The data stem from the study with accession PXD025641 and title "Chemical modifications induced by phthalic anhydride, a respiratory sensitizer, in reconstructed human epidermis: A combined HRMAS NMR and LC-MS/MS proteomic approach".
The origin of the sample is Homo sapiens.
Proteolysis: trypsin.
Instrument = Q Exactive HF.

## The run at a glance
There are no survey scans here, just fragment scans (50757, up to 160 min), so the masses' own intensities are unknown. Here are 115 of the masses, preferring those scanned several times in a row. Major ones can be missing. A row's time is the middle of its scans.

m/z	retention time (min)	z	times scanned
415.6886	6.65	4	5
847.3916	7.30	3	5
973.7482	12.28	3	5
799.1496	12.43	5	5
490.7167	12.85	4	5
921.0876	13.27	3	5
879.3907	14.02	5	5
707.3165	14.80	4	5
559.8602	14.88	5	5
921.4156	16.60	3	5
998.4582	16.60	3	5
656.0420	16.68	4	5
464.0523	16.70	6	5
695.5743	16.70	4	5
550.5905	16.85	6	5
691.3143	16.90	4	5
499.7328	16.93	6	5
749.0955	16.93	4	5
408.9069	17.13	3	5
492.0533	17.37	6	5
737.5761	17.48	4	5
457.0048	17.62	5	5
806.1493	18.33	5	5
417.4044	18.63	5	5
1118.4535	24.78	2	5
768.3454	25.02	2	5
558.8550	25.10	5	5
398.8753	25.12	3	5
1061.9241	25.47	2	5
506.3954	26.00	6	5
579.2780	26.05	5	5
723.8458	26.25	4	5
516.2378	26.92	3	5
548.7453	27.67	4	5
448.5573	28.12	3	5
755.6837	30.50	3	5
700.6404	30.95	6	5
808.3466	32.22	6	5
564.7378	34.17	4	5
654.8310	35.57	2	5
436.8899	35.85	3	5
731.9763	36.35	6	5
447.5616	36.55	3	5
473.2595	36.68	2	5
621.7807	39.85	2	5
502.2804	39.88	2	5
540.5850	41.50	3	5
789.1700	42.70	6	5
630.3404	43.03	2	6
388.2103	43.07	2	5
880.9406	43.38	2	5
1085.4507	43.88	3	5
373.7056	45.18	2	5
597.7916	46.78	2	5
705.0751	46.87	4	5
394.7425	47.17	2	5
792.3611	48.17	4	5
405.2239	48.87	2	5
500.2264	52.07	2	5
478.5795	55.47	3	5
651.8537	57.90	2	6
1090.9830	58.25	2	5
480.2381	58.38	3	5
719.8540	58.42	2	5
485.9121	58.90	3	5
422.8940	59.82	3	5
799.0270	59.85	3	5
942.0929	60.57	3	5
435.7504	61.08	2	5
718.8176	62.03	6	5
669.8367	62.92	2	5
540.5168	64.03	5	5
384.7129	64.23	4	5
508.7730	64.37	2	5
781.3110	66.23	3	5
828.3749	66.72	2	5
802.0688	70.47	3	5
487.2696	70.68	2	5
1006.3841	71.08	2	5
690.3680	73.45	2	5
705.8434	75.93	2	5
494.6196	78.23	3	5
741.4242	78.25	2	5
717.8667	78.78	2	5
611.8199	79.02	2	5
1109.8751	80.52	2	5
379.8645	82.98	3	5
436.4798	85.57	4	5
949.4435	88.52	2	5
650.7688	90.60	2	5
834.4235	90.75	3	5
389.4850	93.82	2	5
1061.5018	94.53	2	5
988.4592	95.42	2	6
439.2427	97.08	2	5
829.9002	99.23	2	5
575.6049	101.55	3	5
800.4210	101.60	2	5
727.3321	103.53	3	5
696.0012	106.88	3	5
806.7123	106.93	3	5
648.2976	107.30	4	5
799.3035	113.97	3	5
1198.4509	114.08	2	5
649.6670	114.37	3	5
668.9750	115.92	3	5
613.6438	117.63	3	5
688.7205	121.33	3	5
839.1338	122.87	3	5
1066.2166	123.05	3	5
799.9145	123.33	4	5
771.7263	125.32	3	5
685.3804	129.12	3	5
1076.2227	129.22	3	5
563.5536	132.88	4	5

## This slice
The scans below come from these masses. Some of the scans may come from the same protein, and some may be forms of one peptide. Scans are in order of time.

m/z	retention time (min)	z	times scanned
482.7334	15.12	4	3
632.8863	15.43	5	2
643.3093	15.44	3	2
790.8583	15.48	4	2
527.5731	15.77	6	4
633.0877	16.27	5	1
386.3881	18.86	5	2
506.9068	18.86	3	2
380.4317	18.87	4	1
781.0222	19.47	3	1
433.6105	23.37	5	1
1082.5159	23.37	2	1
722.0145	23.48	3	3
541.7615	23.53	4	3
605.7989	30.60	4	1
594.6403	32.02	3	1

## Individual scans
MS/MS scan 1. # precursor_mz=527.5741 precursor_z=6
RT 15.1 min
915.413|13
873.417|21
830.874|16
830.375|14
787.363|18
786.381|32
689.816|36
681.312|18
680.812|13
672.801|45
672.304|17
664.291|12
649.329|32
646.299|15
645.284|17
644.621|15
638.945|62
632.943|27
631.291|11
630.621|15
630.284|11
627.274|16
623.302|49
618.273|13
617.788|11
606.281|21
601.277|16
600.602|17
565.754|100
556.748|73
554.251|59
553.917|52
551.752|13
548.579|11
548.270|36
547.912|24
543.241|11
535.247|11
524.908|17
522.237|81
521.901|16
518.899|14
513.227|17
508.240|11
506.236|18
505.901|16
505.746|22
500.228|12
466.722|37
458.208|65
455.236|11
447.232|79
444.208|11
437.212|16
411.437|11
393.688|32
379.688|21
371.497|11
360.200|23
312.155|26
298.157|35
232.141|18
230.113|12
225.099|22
Ion assignments: {"y2 +GR": 232.141, "y3 +Q": 360.200, "y4 +S": 447.232, "y6 +TT": 649.329, "y7 +H": 786.381, "y8 +S": 873.417, "y8++": 437.212, "y9++ +H": 505.746, "y11++ +SH": 617.788, "y12++ +G": 646.299, "y13++ +S": 689.816, "y14+++ +H": 505.901, "y15+++ +G": 524.908, "y16++ +S": 830.375, "y16+++": 553.917, "y17+++ +R(cit)": 606.281, "y18+++ +D": 644.621, "b6": 623.302, "b6++": 312.155, "b7++ +Y": 393.688, "b8 +E": 915.413, "b8++": 458.208, "b9++ +Q": 522.237, "b10++ +S": 565.754, "b12++ +VD": 672.801, "y13-H2O++": 680.812, "b9-H2O++": 513.227, "b10-H2O++": 556.748, "b12-NH3++": 664.291, "internal-SH": 225.099, "internal-EQSV": 444.208, "y14+++ isotope": 506.236, "y16+++ isotope": 554.251, "y13-H2O++ isotope": 681.312, "y16++ isotope": 830.874}
Possible peptides:
* GRQGSHYEQSVDR(cit)SGHSGSHHSHTTSQGR 80%
* GRQGSHYEQSVDRSGHSGSHHSHTTSQGR via the M+1 peak 5%
Either deamidation, or the instrument picked a heavier isotope.

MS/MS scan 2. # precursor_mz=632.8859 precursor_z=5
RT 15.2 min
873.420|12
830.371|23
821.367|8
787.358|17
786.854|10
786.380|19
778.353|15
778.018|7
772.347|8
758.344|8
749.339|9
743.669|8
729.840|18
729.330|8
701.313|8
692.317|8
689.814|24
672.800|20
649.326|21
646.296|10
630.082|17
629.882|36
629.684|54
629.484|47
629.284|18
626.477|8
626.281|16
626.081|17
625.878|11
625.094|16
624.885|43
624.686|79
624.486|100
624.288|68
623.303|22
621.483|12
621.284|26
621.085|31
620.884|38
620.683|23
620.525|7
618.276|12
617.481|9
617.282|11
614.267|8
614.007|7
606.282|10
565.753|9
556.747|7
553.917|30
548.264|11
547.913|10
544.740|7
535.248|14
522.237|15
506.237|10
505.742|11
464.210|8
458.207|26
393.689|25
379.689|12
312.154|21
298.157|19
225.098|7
Ion assignments: {"y6": 649.326, "y7 +H": 786.380, "y8 +S": 873.420, "y9++ +H": 505.742, "y12++ +GSH": 646.296, "y13++ +S": 689.814, "y14++ +H": 758.344, "y15++ +G": 786.854, "y16++ +S": 830.371, "y16+++": 553.917, "y17+++ +R(cit)": 606.282, "y21+++": 749.339, "y28^5": 621.483, "b6": 623.303, "b6++": 312.154, "b7++ +Y": 393.689, "b8++ +E": 458.207, "b9++ +Q": 522.237, "b10++ +S": 565.753, "b12++ +VD": 672.800, "y16-H2O++": 821.367, "b10-H2O++": 556.747, "prec-H2O^5": 629.284, "prec-NH3^5": 629.484, "prec-NH3^5 isotope": 629.684, "prec-NH3^5 2nd isotope": 629.882, "prec-NH3^5 3rd isotope": 630.082, "y15++ isotope": 787.358}
Possible peptides:
* GRQGSHYEQSVDR(cit)SGHSGSHHSHTTSQGR 85%

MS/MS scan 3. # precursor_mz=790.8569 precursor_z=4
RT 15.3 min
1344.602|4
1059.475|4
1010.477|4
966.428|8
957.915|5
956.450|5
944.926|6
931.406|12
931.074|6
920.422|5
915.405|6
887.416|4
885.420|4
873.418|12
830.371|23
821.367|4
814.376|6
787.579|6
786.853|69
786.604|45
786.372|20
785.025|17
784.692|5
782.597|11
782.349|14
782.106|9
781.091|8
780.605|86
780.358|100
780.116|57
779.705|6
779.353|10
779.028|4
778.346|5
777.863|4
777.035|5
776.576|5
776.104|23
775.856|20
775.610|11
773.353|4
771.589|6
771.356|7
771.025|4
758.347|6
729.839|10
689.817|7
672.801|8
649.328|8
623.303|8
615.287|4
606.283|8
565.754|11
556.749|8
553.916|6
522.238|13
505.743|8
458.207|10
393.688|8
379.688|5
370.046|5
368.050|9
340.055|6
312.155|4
The same neutral mass as scan 2, at another charge and at about the same time. Shared peaks include scan 2's y8, y9++, y13++, y14++, y15++, y16++, y16+++ and y17+++.
Ion assignments: {"y6": 649.328, "y8 +SH": 873.418, "y9 +H": 1010.477, "y9++": 505.743, "y13++": 689.817, "y14++ +H": 758.347, "y15++ +G": 786.853, "y16++ +S": 830.371, "y16+++": 553.916, "y17+++ +R(cit)": 606.283, "y18++ +D": 966.428, "y20++ +SV": 1059.475, "b6": 623.303, "b6++": 312.155, "b7 +Y": 786.372, "b7++": 393.688, "b8 +E": 915.405, "b8++": 458.207, "b9++ +Q": 522.238, "b10++ +S": 565.754, "b11++ +V": 615.287, "b12 +D": 1344.602, "b12++": 672.801, "y15-NH3++": 778.346, "y16-H2O++": 821.367, "y18-NH3++": 957.915, "b10-H2O++": 556.749, "a8": 887.416, "prec-NH3++++": 786.604}
Possible peptides:
* GRQGSHYEQSVDR(cit)SGHSGSHHSHTTSQGR 90%

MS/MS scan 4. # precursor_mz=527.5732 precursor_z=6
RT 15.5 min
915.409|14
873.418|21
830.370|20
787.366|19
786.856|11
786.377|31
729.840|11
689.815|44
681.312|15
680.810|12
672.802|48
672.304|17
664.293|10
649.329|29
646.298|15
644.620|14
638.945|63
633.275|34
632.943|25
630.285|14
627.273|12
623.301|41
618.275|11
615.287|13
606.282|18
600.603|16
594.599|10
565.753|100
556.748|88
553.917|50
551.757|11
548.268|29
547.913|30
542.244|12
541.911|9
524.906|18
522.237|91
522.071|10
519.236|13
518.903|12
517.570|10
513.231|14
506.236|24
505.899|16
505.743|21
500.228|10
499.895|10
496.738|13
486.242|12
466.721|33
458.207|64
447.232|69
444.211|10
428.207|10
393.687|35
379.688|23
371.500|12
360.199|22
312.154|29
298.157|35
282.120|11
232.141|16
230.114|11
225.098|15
Ion assignments: {"y2 +GR": 232.141, "y3 +Q": 360.199, "y4 +S": 447.232, "y6 +TT": 649.329, "y8 +SH": 873.418, "y9++ +H": 505.743, "y12++ +GSH": 646.298, "y13++ +S": 689.815, "y14+++ +H": 505.899, "y15++ +G": 786.856, "y15+++": 524.906, "y16++ +S": 830.370, "y16+++": 553.917, "b5": 486.242, "b6 +H": 623.301, "b6++": 312.154, "b7++ +Y": 393.687, "b8 +E": 915.409, "b8++": 458.207, "b9++ +Q": 522.237, "b10++ +S": 565.753, "b11++ +V": 615.287, "b12++ +D": 672.802, "y8-H2O++": 428.207, "y9-H2O++": 496.738, "y13-H2O++": 680.810, "b9-H2O++": 513.231, "b10-H2O++": 556.748, "b12-NH3++": 664.293, "internal-SH": 225.098, "internal-GSH": 282.120, "internal-EQSV": 444.211, "y14+++ isotope": 506.236, "y13-H2O++ isotope": 681.312}
Possible peptides:
* GRQGSHYEQSVDRSGHSGSHHSHTTSQGR via the M+1 peak 90%

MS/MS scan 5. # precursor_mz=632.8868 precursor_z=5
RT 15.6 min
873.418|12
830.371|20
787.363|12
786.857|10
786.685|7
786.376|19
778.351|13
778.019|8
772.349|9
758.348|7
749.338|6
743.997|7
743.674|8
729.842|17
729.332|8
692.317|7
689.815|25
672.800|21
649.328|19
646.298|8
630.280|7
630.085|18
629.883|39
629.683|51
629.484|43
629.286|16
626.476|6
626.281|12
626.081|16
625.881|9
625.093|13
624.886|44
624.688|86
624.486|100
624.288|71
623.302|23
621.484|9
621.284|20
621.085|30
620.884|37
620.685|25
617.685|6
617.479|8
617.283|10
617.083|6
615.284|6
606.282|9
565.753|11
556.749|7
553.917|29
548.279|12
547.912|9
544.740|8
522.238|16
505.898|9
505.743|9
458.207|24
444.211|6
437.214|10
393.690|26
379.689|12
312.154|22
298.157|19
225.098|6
The same neutral mass as scan 3, in a different charge state and at about the same time. Recurring here: scan 3's y8, y9++, y13++, y14++, y15++, y16++, y16+++ and y17+++.
Ion assignments: {"y5": 548.279, "y6 +T": 649.328, "y8 +SH": 873.418, "y8++": 437.214, "y9++ +H": 505.743, "y12++ +GSH": 646.298, "y13++ +S": 689.815, "y14++ +H": 758.348, "y14+++": 505.898, "y15++ +G": 786.857, "y16++ +S": 830.371, "y16+++": 553.917, "y17+++ +R(cit)": 606.282, "y21+++": 749.338, "y28^5": 621.484, "b6": 623.302, "b6++": 312.154, "b7++ +Y": 393.690, "b8++ +E": 458.207, "b9++ +Q": 522.238, "b10++ +S": 565.753, "b11++ +V": 615.284, "b12++ +D": 672.800, "y15-NH3++": 778.351, "b10-H2O++": 556.749, "prec-H2O^5": 629.286, "prec-NH3^5": 629.484, "internal-EQSV": 444.211, "prec-NH3^5 isotope": 629.683, "prec-NH3^5 2nd isotope": 629.883, "prec-NH3^5 3rd isotope": 630.085, "y15++ isotope": 787.363}
Possible peptides:
* GRQGSHYEQSVDR(cit)SGHSGSHHSHTTSQGR 85%

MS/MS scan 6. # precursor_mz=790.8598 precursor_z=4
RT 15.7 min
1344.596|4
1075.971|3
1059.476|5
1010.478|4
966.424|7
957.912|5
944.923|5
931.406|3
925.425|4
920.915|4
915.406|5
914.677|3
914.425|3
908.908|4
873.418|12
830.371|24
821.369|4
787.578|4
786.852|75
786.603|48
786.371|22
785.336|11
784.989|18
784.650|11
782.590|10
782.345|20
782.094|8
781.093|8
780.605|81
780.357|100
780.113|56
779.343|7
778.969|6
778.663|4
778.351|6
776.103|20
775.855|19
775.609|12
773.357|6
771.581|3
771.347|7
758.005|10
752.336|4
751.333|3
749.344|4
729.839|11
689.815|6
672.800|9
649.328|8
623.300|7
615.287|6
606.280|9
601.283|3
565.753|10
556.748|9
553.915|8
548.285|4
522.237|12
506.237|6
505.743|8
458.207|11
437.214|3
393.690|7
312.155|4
The same precursor as scan 3 and at about the same time. The peaks in common include scan 3's y9++, y13++, y15++, y16++, y16+++, y17+++, y18++ and y20++.
Ion assignments: {"y5": 548.285, "y6 +T": 649.328, "y8 +SH": 873.418, "y8++": 437.214, "y9 +H": 1010.478, "y9++": 505.743, "y13++": 689.815, "y15++ +GH": 786.852, "y16++ +S": 830.371, "y16+++": 553.915, "y17++ +R(cit)": 908.908, "y17+++": 606.280, "y18++ +D": 966.424, "y20++ +SV": 1059.476, "y21+++ +Q": 749.344, "b6": 623.300, "b6++": 312.155, "b7 +Y": 786.371, "b7++": 393.690, "b8 +E": 915.406, "b8++": 458.207, "b9++ +Q": 522.237, "b10++ +S": 565.753, "b11++ +V": 615.287, "b12 +D": 1344.596, "b12++": 672.800, "b20++": 1075.971, "y15-NH3++": 778.351, "y16-H2O++": 821.369, "y18-NH3++": 957.912, "b10-H2O++": 556.748, "prec-NH3++++": 786.603}
Possible peptides:
* GRQGSHYEQSVDR(cit)SGHSGSHHSHTTSQGR 90%

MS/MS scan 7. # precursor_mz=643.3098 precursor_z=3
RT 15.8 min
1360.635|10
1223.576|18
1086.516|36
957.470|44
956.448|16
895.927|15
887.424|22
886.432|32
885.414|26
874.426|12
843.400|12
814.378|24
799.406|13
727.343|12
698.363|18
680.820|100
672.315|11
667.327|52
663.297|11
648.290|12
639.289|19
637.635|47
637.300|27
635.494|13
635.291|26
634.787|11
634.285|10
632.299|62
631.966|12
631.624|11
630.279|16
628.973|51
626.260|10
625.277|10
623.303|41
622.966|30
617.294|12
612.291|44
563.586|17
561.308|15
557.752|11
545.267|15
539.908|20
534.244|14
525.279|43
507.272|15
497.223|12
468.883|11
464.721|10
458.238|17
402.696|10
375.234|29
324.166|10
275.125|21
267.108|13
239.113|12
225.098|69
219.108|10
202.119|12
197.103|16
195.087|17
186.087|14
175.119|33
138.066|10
Ion assignments: {"y1 +R": 175.119, "y3 +IS": 375.234, "y6 +HAD": 698.363, "y7 +T": 799.406, "y8 +S": 886.432, "y9 +A": 957.470, "y10 +E": 1086.516, "y11 +H": 1223.576, "y11++": 612.291, "y12 +H": 1360.635, "y12++": 680.820, "y16++": 895.927, "b2 +HS": 225.098, "b3 +V": 324.166, "y15-H2O++": 843.400, "a2": 197.103, "prec-H2O+++": 637.300, "prec-NH3+++": 637.635, "internal-TH": 239.113, "internal-HE": 267.108, "internal-HH": 275.125}
Possible peptides:
* HSVSR(cit)HHEASTHADISR 90%

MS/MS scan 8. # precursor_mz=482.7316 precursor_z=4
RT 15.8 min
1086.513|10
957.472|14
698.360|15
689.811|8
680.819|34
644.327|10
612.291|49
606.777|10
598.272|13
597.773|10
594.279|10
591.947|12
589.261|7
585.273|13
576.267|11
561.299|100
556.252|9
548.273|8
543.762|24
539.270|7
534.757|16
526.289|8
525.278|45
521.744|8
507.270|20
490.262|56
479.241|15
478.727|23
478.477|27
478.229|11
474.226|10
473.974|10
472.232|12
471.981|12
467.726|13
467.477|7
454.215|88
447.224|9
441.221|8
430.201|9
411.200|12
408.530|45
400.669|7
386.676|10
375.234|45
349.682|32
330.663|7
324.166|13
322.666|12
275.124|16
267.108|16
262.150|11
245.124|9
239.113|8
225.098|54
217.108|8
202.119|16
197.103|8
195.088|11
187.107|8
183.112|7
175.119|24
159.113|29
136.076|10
The same neutral mass as scan 7, at another charge and at about the same time. Shared peaks include that scan's b3, y1, y3, y6, y9, y10, y11++ and y12++.
Ion assignments: {"y1 +R": 175.119, "y2 +S": 262.150, "y3 +I": 375.234, "y4 +D": 490.262, "y5 +A": 561.299, "y6 +H": 698.360, "y6++": 349.682, "y9 +AST": 957.472, "y9++": 479.241, "y10 +E": 1086.513, "y10++": 543.762, "y11++ +H": 612.291, "y11+++": 408.530, "y12++ +H": 680.819, "y12+++": 454.215, "b2 +HS": 225.098, "b3 +V": 324.166, "b4 +S": 411.200, "b9++": 521.744, "b16+++": 585.273, "y2-NH3": 245.124, "y10-H2O++": 534.757, "b11-H2O++": 606.777, "a2": 197.103, "prec-H2O++++": 478.229, "prec-NH3++++": 478.477, "internal-SV-CO": 159.113, "internal-SV": 187.107, "internal-TH": 239.113, "internal-HE": 267.108, "internal-HH": 275.124, "prec-NH3++++ isotope": 478.727}
Possible peptides:
* HSVSR(cit)HHEASTHADISR 90%

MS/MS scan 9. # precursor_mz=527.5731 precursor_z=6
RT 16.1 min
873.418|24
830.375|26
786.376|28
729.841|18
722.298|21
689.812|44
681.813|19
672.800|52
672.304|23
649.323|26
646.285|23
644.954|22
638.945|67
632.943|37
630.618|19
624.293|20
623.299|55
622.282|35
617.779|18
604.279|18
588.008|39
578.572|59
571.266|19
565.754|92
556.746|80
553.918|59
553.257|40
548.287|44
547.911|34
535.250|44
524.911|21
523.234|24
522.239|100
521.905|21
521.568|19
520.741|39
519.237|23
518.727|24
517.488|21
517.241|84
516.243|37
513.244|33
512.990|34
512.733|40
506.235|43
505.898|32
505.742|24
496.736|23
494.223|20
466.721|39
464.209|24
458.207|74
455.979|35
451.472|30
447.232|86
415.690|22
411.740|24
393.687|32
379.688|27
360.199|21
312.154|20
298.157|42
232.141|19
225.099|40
Same neutral mass as scan 2, in a different charge state. Recurring here: scan 2's b10++, b12++, y6, y8, y9++, y13++, y16++ and y16+++.
Ion assignments: {"y2 +GR": 232.141, "y3 +Q": 360.199, "y4 +S": 447.232, "y5 +T": 548.287, "y6 +T": 649.323, "y8 +SH": 873.418, "y9++ +H": 505.742, "y11++ +SH": 617.779, "y13++ +SG": 689.812, "y14+++ +H": 505.898, "y15+++ +G": 524.911, "y16++ +S": 830.375, "y16+++": 553.918, "b6": 623.299, "b6++": 312.154, "b7 +Y": 786.376, "b7++": 393.687, "b8++ +E": 458.207, "b9++ +Q": 522.239, "b10++ +S": 565.754, "b12++ +VD": 672.800, "y9-H2O++": 496.736, "b10-H2O++": 556.746, "internal-SH": 225.099, "y14+++ isotope": 506.235}
Possible peptides:
* GRQGSHYEQSVDR(cit)SGHSGSHHSHTTSQGR 98%

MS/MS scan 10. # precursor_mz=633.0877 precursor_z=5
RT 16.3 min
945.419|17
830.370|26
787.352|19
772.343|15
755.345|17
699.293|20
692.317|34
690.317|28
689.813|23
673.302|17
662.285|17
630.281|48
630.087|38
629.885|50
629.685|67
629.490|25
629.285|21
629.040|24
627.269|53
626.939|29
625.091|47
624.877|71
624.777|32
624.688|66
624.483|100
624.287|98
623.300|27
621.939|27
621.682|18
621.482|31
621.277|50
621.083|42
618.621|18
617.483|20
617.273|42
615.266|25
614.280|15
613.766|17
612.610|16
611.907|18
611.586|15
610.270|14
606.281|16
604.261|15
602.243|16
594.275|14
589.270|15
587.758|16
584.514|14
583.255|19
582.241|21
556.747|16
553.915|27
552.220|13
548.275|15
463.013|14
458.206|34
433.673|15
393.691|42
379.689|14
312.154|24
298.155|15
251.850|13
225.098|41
Ion assignments: {"y5": 548.275, "y13++": 689.813, "y16++ +SGH": 830.370, "y16+++": 553.915, "y28^5": 621.482, "b6": 623.300, "b6++": 312.154, "b8++ +YE": 458.206, "prec-H2O^5": 629.285, "y28^5 isotope": 621.682, "prec-H2O^5 isotope": 629.490, "prec-H2O^5 2nd isotope": 629.685, "prec-H2O^5 3rd isotope": 629.885, "y13++ isotope": 690.317}
Possible peptides:
* GRQGSHYEQ(deam)SVDRSGHSGSHHSHTTSQGR via the M+1 peak 40%
* GRQGSHYEQSVDRSGHSGSHHSHTTSQGR via the M+2 peak 25%
* GRQ(deam)GSHYEQSVDRSGHSGSHHSHTTSQGR via the M+1 peak 15%
Either deamidation, or the instrument picked a heavier isotope.

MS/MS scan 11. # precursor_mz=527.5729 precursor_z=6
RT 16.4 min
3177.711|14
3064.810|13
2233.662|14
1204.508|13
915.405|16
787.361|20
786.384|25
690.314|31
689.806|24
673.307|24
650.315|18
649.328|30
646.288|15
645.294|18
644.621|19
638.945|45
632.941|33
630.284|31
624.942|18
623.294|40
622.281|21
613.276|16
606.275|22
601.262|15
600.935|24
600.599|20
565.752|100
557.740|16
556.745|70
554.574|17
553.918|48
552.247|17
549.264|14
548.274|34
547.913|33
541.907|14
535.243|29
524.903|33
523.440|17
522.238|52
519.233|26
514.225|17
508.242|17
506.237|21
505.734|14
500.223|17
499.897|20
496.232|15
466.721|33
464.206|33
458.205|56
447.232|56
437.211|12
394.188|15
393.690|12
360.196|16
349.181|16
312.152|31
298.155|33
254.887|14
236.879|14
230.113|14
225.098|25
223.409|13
Ion assignments: {"y3 +QGR": 360.196, "y4 +S": 447.232, "y5 +T": 548.274, "y6 +T": 649.328, "y7 +H": 786.384, "y8++ +S": 437.211, "y9++ +H": 505.734, "y12++ +GSH": 646.288, "y13++ +S": 689.806, "y15+++ +GH": 524.903, "y16+++ +S": 553.918, "b6": 623.294, "b6++": 312.152, "b7++ +Y": 393.690, "b8 +E": 915.405, "b8++": 458.205, "b9++ +Q": 522.238, "b10++ +S": 565.752, "b6-NH3": 606.275, "b10-H2O++": 556.745, "internal-SH": 225.098, "b7++ isotope": 394.188, "y9++ isotope": 506.237, "y13++ isotope": 690.314}
Possible peptides:
* GRQGSHYEQSVDRSGHSGSHHSHTTSQGR via the M+1 peak 85%

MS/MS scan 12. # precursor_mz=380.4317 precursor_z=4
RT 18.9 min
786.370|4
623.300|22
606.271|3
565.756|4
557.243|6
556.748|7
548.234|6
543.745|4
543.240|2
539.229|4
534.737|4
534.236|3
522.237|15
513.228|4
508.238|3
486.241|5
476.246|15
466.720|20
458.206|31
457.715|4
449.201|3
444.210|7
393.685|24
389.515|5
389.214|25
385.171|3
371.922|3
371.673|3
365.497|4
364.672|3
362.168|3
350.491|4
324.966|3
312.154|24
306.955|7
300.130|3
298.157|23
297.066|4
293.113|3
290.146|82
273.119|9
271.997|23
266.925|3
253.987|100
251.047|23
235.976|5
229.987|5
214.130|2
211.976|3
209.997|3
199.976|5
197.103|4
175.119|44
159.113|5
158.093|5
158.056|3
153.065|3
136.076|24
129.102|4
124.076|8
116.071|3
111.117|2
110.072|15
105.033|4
Against scan 2, this peptide measures about 1641.70 Da lighter. The peaks in common include that scan's b6, b6++, b7++, b8++, b9++ and b10++.
Ion assignments: {"y1 +R": 175.119, "y2 +D": 290.146, "y3 +V": 389.214, "y4 +S": 476.246, "b2 +GR": 214.130, "b5 +QGS": 486.241, "b6 +H": 623.300, "b6++": 312.154, "b7 +Y": 786.370, "b7++": 393.685, "b8++ +E": 458.206, "b9++ +Q": 522.237, "b10++ +S": 565.756, "y1-NH3": 158.093, "y2-NH3": 273.119, "y8-H2O++": 508.238, "b2-NH3": 197.103, "b6-NH3": 606.271, "b7-NH3++": 385.171, "b8-H2O++": 449.201, "b9-H2O++": 513.228, "b10-H2O++": 556.748, "b10-NH3++": 557.243, "internal-YE": 293.113, "internal-EQSV": 444.210, "imm(H)": 110.072, "imm(Y)": 136.076}
Possible peptides:
* GRQGSHYEQSVDR 99%

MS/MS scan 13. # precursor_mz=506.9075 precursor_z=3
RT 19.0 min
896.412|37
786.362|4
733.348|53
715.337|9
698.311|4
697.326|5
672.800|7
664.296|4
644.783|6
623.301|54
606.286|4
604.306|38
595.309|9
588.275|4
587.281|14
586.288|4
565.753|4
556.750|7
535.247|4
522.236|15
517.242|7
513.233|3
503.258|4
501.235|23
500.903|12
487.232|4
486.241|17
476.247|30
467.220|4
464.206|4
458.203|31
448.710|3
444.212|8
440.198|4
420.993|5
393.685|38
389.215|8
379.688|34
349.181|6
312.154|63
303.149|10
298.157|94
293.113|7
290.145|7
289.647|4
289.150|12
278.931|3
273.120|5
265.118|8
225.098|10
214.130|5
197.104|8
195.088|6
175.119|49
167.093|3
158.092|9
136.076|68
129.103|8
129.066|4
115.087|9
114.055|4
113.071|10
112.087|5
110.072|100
Same neutral mass as scan 12, in a different charge state and at about the same time. Shared peaks include that scan's b7++, b8++, b9++, b10++, y1, y2, y3 and y4.
Ion assignments: {"y1 +R": 175.119, "y2 +D": 290.145, "y3 +V": 389.215, "y4 +S": 476.247, "y5 +Q": 604.306, "y6 +E": 733.348, "y7 +Y": 896.412, "y7++": 448.710, "y8++ +H": 517.242, "b2 +GR": 214.130, "b5 +QGS": 486.241, "b6 +H": 623.301, "b6++": 312.154, "b7 +Y": 786.362, "b7++": 393.685, "b8++ +E": 458.203, "b9++ +Q": 522.236, "b10++ +S": 565.753, "b12++ +VD": 672.800, "y1-NH3": 158.092, "y2-NH3": 273.120, "y5-NH3": 587.281, "y6-H2O": 715.337, "y7-NH3++": 440.198, "y11-NH3++": 644.783, "b2-NH3": 197.104, "b6-H2O++": 303.149, "b9-H2O++": 513.233, "b10-H2O++": 556.750, "a6": 595.309, "prec-H2O+++": 500.903, "prec-NH3+++": 501.235, "internal-SH": 225.098, "internal-YE-CO": 265.118, "internal-YE": 293.113, "internal-EQSV": 444.212, "imm(H)": 110.072, "imm(R-NH3)": 112.087, "imm(Y)": 136.076}
Possible peptides:
* GRQGSHYEQSVDR 99%

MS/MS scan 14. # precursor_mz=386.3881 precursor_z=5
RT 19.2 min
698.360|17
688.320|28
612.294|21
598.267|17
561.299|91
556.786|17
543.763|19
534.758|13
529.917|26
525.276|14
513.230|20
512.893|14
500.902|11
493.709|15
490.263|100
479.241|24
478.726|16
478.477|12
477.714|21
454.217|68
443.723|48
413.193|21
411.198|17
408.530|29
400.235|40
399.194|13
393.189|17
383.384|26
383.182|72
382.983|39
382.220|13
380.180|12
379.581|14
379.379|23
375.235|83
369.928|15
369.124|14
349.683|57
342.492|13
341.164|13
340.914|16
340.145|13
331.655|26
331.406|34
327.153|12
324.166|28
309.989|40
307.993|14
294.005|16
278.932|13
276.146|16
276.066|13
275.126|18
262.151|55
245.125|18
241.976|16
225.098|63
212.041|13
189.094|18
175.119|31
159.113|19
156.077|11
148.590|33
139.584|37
Same neutral mass as scan 7, at another charge, but 3 min later. Recurring here: scan 7's b2, b3, y1, y3, y6 and y11++.
Ion assignments: {"y1 +R": 175.119, "y2 +S": 262.151, "y3 +I": 375.235, "y4 +D": 490.263, "y5 +A": 561.299, "y6 +H": 698.360, "y6++": 349.683, "y8++ +ST": 443.723, "y9++ +A": 479.241, "y10++ +E": 543.763, "y11++ +H": 612.294, "y11+++": 408.530, "y12+++ +H": 454.217, "b2 +HS": 225.098, "b3 +V": 324.166, "b4 +S": 411.198, "y2-NH3": 245.125, "y10-H2O++": 534.758, "b4-H2O": 393.189, "b6-NH3": 688.320, "b7-NH3++": 413.193, "b8-NH3++": 477.714, "b9-NH3++": 513.230, "prec-NH3^5": 382.983, "internal-HH": 275.126, "prec-NH3^5 isotope": 383.182, "prec-NH3^5 2nd isotope": 383.384}
Possible peptides:
* HSVSR(cit)HHEASTHADISR 90%

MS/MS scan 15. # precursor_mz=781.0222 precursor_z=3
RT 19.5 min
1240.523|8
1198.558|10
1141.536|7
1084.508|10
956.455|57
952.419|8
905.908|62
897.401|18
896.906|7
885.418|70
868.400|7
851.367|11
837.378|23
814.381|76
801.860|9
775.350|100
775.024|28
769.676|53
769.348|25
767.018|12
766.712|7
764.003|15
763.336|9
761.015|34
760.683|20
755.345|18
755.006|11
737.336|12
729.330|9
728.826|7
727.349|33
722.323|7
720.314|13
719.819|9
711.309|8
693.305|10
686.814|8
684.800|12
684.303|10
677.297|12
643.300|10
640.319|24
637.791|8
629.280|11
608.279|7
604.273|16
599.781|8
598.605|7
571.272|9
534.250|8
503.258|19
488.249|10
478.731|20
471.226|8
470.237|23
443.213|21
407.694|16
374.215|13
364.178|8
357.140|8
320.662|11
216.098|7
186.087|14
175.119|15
Ion assignments: {"y1 +R": 175.119, "y3 +QA": 374.215, "y4 +E": 503.258, "y5 +H": 640.319, "y5++": 320.662, "y6 +S": 727.349, "y6++": 364.178, "y7 +S": 814.381, "y7++": 407.694, "y8 +A": 885.418, "y8++": 443.213, "y9 +A": 956.455, "y9++": 478.731, "y10 +Q": 1084.508, "y11 +G": 1141.536, "y11++": 571.272, "y12 +G": 1198.558, "y12++": 599.781, "y13++ +S": 643.300, "y14++ +S": 686.814, "y15++ +T": 737.336, "y16++ +E": 801.860, "y17++ +A": 837.378, "y18++ +H": 905.908, "b2 +QS": 216.098, "b8": 868.400, "b13++": 629.280, "b14++ +Q": 693.305, "b15++ +A": 728.826, "y10-NH3++": 534.250, "y18-H2O++": 896.906, "y18-NH3++": 897.401, "b4-NH3": 357.140, "b7-NH3": 722.323, "b9-NH3": 952.419, "b13-NH3": 1240.523, "b14-H2O++": 684.303, "b14-NH3++": 684.800, "b15-H2O++": 719.819, "b15-NH3++": 720.314, "b16-H2O++": 755.345, "prec-H2O+++": 775.024, "prec-NH3+++": 775.350, "internal-GQ": 186.087, "b15++ isotope": 729.330}
Possible peptides:
* QSGTR(cit)HAETSSGGQAASSHEQAR 90%

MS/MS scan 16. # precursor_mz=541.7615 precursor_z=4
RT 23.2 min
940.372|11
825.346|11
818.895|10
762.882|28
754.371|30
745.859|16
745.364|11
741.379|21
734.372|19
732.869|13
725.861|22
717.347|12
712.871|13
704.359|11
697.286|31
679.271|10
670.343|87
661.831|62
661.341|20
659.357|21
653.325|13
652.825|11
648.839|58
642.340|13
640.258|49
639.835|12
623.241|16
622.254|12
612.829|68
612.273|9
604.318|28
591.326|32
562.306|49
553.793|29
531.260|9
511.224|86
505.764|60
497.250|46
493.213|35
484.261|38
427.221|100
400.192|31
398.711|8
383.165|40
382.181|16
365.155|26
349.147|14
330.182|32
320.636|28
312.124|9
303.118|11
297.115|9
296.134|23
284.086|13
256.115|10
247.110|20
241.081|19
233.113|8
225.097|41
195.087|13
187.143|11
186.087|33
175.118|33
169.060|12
Ion assignments: {"y1 +R": 175.118, "y5": 562.306, "y6 +P": 659.357, "y6++": 330.182, "y7++ +H": 398.711, "y8++ +G": 427.221, "y9++ +R(cit)": 505.764, "y11++ +TI": 612.829, "y12++ +D": 670.343, "y13++ +Q": 734.372, "y14++ +G": 762.882, "b2 +HS": 225.097, "b3 +A": 296.134, "b4 +S": 383.165, "b5 +Q": 511.224, "b5++": 256.115, "b6++ +E": 320.636, "b7 +G": 697.286, "b7++": 349.147, "b8 +Q": 825.346, "b9 +D": 940.372, "y9-NH3++": 497.250, "y10-NH3++": 553.793, "y11-NH3++": 604.318, "y12-H2O++": 661.341, "y12-NH3++": 661.831, "y13-NH3++": 725.861, "y14-NH3++": 754.371, "y15-NH3++": 818.895, "b4-H2O": 365.155, "b5-H2O": 493.213, "b5-H2O++": 247.110, "b6-H2O": 622.254, "b6-NH3": 623.241, "b6-NH3++": 312.124, "b7-H2O": 679.271, "internal-GQ": 186.087, "internal-GH": 195.087}
Possible peptides:
* HSASQEGQDTIR(cit)GHPGSSRR 90%

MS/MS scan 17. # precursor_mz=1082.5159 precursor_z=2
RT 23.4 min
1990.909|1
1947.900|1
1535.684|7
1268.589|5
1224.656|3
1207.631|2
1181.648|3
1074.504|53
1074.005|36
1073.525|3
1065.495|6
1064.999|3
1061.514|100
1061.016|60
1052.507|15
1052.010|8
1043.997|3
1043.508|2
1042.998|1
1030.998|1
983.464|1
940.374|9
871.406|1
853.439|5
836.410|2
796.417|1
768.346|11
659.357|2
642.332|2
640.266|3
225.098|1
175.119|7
Ion assignments: {"y1 +R": 175.119, "y6": 659.357, "y7 +H": 796.417, "y8 +G": 853.439, "y11 +TIR(cit)": 1224.656, "b2 +HS": 225.098, "b6": 640.266, "b9 +GQD": 940.374, "y6-NH3": 642.332, "y8-NH3": 836.410, "y11-NH3": 1207.631, "prec-NH3++": 1074.005, "prec-NH3++ isotope": 1074.504}
Possible peptides:
* HSASQEGQDTIR(cit)GHPGSSRR 40%

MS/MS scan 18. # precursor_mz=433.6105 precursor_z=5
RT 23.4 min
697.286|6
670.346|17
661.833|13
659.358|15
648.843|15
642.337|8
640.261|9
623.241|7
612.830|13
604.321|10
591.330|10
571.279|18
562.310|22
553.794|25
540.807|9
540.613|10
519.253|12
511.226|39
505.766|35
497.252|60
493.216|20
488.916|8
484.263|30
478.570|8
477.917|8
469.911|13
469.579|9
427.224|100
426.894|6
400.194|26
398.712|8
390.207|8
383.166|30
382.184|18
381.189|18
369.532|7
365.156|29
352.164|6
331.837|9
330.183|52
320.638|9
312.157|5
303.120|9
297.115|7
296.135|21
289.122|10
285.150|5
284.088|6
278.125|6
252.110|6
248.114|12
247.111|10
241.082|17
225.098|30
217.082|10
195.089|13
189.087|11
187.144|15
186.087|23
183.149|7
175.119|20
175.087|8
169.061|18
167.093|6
Same neutral mass as scan 16, in a different charge state and at about the same time. The peaks in common include that scan's y5, y6, y6++, y7++, y8++, y9++, y11++ and y12++.
Ion assignments: {"y1 +R": 175.119, "y5": 562.310, "y6 +P": 659.358, "y6++": 330.183, "y7++ +H": 398.712, "y8++ +G": 427.224, "y8+++": 285.150, "y9++ +R(cit)": 505.766, "y11++ +TI": 612.830, "y12++ +D": 670.346, "b2 +HS": 225.098, "b3 +A": 296.135, "b4 +S": 383.166, "b5 +Q": 511.226, "b6 +E": 640.261, "b6++": 320.638, "b7 +G": 697.286, "y6-NH3": 642.337, "y9-NH3++": 497.252, "y10-NH3++": 553.794, "y11-NH3++": 604.321, "y12-NH3++": 661.833, "b3-H2O": 278.125, "b4-H2O": 365.156, "b5-H2O": 493.216, "b5-H2O++": 247.111, "b6-NH3": 623.241, "internal-GH-CO": 167.093, "internal-GQ": 186.087, "internal-DT-CO": 189.087, "internal-GH": 195.089, "internal-DT": 217.082}
Possible peptides:
* HSASQEGQDTIR(cit)GHPGSSRR 90%

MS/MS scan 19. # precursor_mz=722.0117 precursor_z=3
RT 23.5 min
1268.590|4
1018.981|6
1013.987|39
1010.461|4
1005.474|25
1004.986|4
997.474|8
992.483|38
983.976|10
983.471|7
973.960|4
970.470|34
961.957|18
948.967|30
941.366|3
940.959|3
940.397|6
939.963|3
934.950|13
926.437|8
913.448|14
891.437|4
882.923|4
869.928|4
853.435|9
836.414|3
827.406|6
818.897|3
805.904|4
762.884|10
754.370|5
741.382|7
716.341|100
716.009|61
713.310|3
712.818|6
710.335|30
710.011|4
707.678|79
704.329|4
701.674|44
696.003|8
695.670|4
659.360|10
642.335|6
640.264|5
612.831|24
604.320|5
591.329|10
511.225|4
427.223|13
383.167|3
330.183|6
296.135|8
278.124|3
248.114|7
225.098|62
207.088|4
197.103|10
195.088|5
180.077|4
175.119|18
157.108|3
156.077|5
Same neutral mass as scan 18, at another charge and at about the same time. Shared peaks include scan 18's b4, b5, b6, y1, y6, y6++, y8++ and y11++.
Ion assignments: {"y1 +R": 175.119, "y6": 659.360, "y6++": 330.183, "y8 +GH": 853.435, "y8++": 427.223, "y11++ +TIR(cit)": 612.831, "y14++ +GQD": 762.884, "y15++ +E": 827.406, "y16++ +Q": 891.437, "y17++ +S": 934.950, "y18++ +A": 970.470, "y19++ +S": 1013.987, "b2 +HS": 225.098, "b3 +A": 296.135, "b4 +S": 383.167, "b5 +Q": 511.225, "b6 +E": 640.264, "y1-H2O": 157.108, "y6-NH3": 642.335, "y8-NH3": 836.414, "y11-NH3++": 604.320, "y14-NH3++": 754.370, "y15-NH3++": 818.897, "y16-NH3++": 882.923, "y17-NH3++": 926.437, "y18-NH3++": 961.957, "y19-H2O++": 1004.986, "y19-NH3++": 1005.474, "b2-H2O": 207.088, "b3-H2O": 278.124, "a2": 197.103, "prec-H2O+++": 716.009, "prec-NH3+++": 716.341, "internal-GH": 195.088}
Possible peptides:
* HSASQEGQDTIR(cit)GHPGSSRR 80%

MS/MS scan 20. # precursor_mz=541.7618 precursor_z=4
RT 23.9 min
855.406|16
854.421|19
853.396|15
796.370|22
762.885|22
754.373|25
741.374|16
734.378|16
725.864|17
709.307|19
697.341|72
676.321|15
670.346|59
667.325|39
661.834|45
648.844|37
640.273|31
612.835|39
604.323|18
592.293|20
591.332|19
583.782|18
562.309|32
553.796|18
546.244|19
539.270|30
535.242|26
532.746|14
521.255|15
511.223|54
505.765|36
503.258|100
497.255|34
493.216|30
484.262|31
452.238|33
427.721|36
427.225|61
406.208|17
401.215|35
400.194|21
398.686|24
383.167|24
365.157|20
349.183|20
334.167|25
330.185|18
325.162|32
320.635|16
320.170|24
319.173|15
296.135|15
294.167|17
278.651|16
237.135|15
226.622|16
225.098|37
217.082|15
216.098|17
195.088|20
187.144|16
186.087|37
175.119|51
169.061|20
Same precursor as scan 16. The peaks in common include scan 16's y5, y6++, y8++, y9++, y11++, y12++, y13++ and y14++.
Ion assignments: {"y1 +R": 175.119, "y5": 562.309, "y6++ +P": 330.185, "y8++ +GH": 427.225, "y9++ +R(cit)": 505.765, "y11++ +TI": 612.835, "y12++ +D": 670.346, "y13++ +Q": 734.378, "y14++ +G": 762.885, "y19+++": 676.321, "b2 +HS": 225.098, "b3 +A": 296.135, "b4 +S": 383.167, "b5 +Q": 511.223, "b6 +E": 640.273, "b6++": 320.635, "y9-NH3++": 497.255, "y10-NH3++": 553.796, "y11-NH3++": 604.323, "y12-NH3++": 661.834, "y13-NH3++": 725.864, "y14-NH3++": 754.373, "b4-H2O": 365.157, "b5-H2O": 493.216, "internal-GQ": 186.087, "internal-GH": 195.088, "internal-SQ": 216.098, "internal-DT": 217.082}
Possible peptides:
* HSASQEGQDTIR(cit)GHPGSSRR 70%
* HSASQEGQDTIRGHPGSSR(cit)R 15%
Positional isomers that this scan does not fully resolve.

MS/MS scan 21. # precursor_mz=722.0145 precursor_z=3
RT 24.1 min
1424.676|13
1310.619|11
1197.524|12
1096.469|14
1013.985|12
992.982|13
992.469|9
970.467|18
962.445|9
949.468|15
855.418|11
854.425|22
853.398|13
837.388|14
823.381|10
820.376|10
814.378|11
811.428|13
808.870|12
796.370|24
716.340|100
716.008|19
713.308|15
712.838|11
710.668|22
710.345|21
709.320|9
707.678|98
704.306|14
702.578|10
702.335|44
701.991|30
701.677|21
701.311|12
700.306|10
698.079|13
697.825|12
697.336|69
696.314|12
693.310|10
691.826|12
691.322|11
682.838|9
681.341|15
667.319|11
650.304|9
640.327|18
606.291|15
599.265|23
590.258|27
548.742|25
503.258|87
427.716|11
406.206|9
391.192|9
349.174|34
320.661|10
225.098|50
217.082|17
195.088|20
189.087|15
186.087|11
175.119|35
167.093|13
Ion assignments: none
Possible peptides: no reliable match

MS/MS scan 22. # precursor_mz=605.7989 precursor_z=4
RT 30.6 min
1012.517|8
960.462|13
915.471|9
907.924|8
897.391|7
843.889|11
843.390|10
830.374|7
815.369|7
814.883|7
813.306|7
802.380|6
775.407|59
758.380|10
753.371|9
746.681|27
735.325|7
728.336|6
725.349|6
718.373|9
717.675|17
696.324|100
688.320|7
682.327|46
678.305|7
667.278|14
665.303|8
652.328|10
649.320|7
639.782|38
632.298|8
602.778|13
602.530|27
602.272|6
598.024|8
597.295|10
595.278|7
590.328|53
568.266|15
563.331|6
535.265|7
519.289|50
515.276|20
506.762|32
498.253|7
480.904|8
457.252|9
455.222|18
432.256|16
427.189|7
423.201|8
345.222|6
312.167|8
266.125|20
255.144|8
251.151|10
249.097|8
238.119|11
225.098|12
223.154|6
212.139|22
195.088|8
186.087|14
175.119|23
Ion assignments: {"y1 +R": 175.119, "y3 +AV": 345.222, "y4 +S": 432.256, "y5 +S": 519.289, "y6 +A": 590.328, "y10++": 515.276, "b2 +HQ": 266.125, "b6": 667.278, "b12++": 639.782, "b13++ +I": 696.324, "y8-H2O": 758.380, "y9-NH3": 915.471, "y10-NH3": 1012.517, "y10-NH3++": 506.762, "b2-NH3": 249.097, "b11-H2O++": 602.272, "internal-HS": 225.098}
Possible peptides:
* HQQSADSSRHSGIPRGQ(deam)ASSAVR 90%

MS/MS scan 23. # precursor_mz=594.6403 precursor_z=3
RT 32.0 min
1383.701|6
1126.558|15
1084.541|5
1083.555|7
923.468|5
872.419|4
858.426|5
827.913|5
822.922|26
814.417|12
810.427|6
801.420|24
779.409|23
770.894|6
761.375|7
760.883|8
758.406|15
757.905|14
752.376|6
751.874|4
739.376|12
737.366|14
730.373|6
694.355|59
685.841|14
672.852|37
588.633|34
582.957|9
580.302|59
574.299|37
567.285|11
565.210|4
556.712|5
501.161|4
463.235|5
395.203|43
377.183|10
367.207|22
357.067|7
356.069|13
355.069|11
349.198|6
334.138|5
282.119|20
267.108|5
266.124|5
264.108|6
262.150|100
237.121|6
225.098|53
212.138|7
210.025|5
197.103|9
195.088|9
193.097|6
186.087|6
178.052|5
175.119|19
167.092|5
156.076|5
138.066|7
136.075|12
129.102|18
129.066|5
Ion assignments: {"y1 +R": 175.119, "y2 +S": 262.150, "y11++": 567.285, "y13++ +PR(cit)": 694.355, "y15++ +GI": 779.409, "y16++ +S": 822.922, "b2 +HS": 225.098, "b3 +G": 282.119, "b4 +I": 395.203, "b15++": 760.883, "y13-NH3++": 685.841, "y15-NH3++": 770.894, "y16-NH3++": 814.417, "b3-H2O": 264.108, "b15-H2O++": 751.874, "a2": 197.103, "a4": 367.207, "prec-H2O+++": 588.633, "internal-GQ": 186.087, "b15-H2O++ isotope": 752.376}
Possible peptides:
* HSGIPR(cit)GQASSAVRDSR 90%

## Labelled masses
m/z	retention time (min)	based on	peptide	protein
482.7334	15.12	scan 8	HSVSR(cit)HHEASTHADISR	FLG
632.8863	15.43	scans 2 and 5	GRQGSHYEQSVDR(cit)SGHSGSHHSHTTSQGR	FLG
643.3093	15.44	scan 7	HSVSR(cit)HHEASTHADISR	FLG
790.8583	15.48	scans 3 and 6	GRQGSHYEQSVDR(cit)SGHSGSHHSHTTSQGR	FLG
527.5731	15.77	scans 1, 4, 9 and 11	GRQGSHYEQSVDR(cit)SGHSGSHHSHTTSQGR	FLG
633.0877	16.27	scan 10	GRQGSHYEQ(deam)SVDRSGHSGSHHSHTTSQGR via the M+1 peak (only a guess)	FLG, if the peptide is right
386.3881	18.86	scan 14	HSVSR(cit)HHEASTHADISR	FLG
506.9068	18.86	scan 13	GRQGSHYEQSVDR	FLG
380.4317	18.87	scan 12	GRQGSHYEQSVDR	FLG
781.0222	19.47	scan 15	QSGTR(cit)HAETSSGGQAASSHEQAR	FLG
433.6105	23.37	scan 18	HSASQEGQDTIR(cit)GHPGSSRR	FLG
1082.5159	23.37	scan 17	HSASQEGQDTIR(cit)GHPGSSRR (only a guess)	FLG, if the peptide is right
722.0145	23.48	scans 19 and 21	HSASQEGQDTIR(cit)GHPGSSRR (uncertain)	FLG, if the peptide is right
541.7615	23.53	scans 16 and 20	HSASQEGQDTIR(cit)GHPGSSRR	FLG
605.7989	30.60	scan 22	HQQSADSSRHSGIPRGQ(deam)ASSAVR	FLG
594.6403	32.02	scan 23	HSGIPR(cit)GQASSAVRDSR	FLG

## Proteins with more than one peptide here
- Scans 1, 2, 3, 4, 5, 6, 7, 8, 9, 11, 12, 13, 14, 15, 16, 18, 20, 22 and 23: 7 peptides of Filaggrin (FLG, P20930). These scans cover residues 3177-3193, 3273-3295, 3306-3331 and 3424-3472 of its 4061 residues. Scans 10, 17 and 19 may belong here too.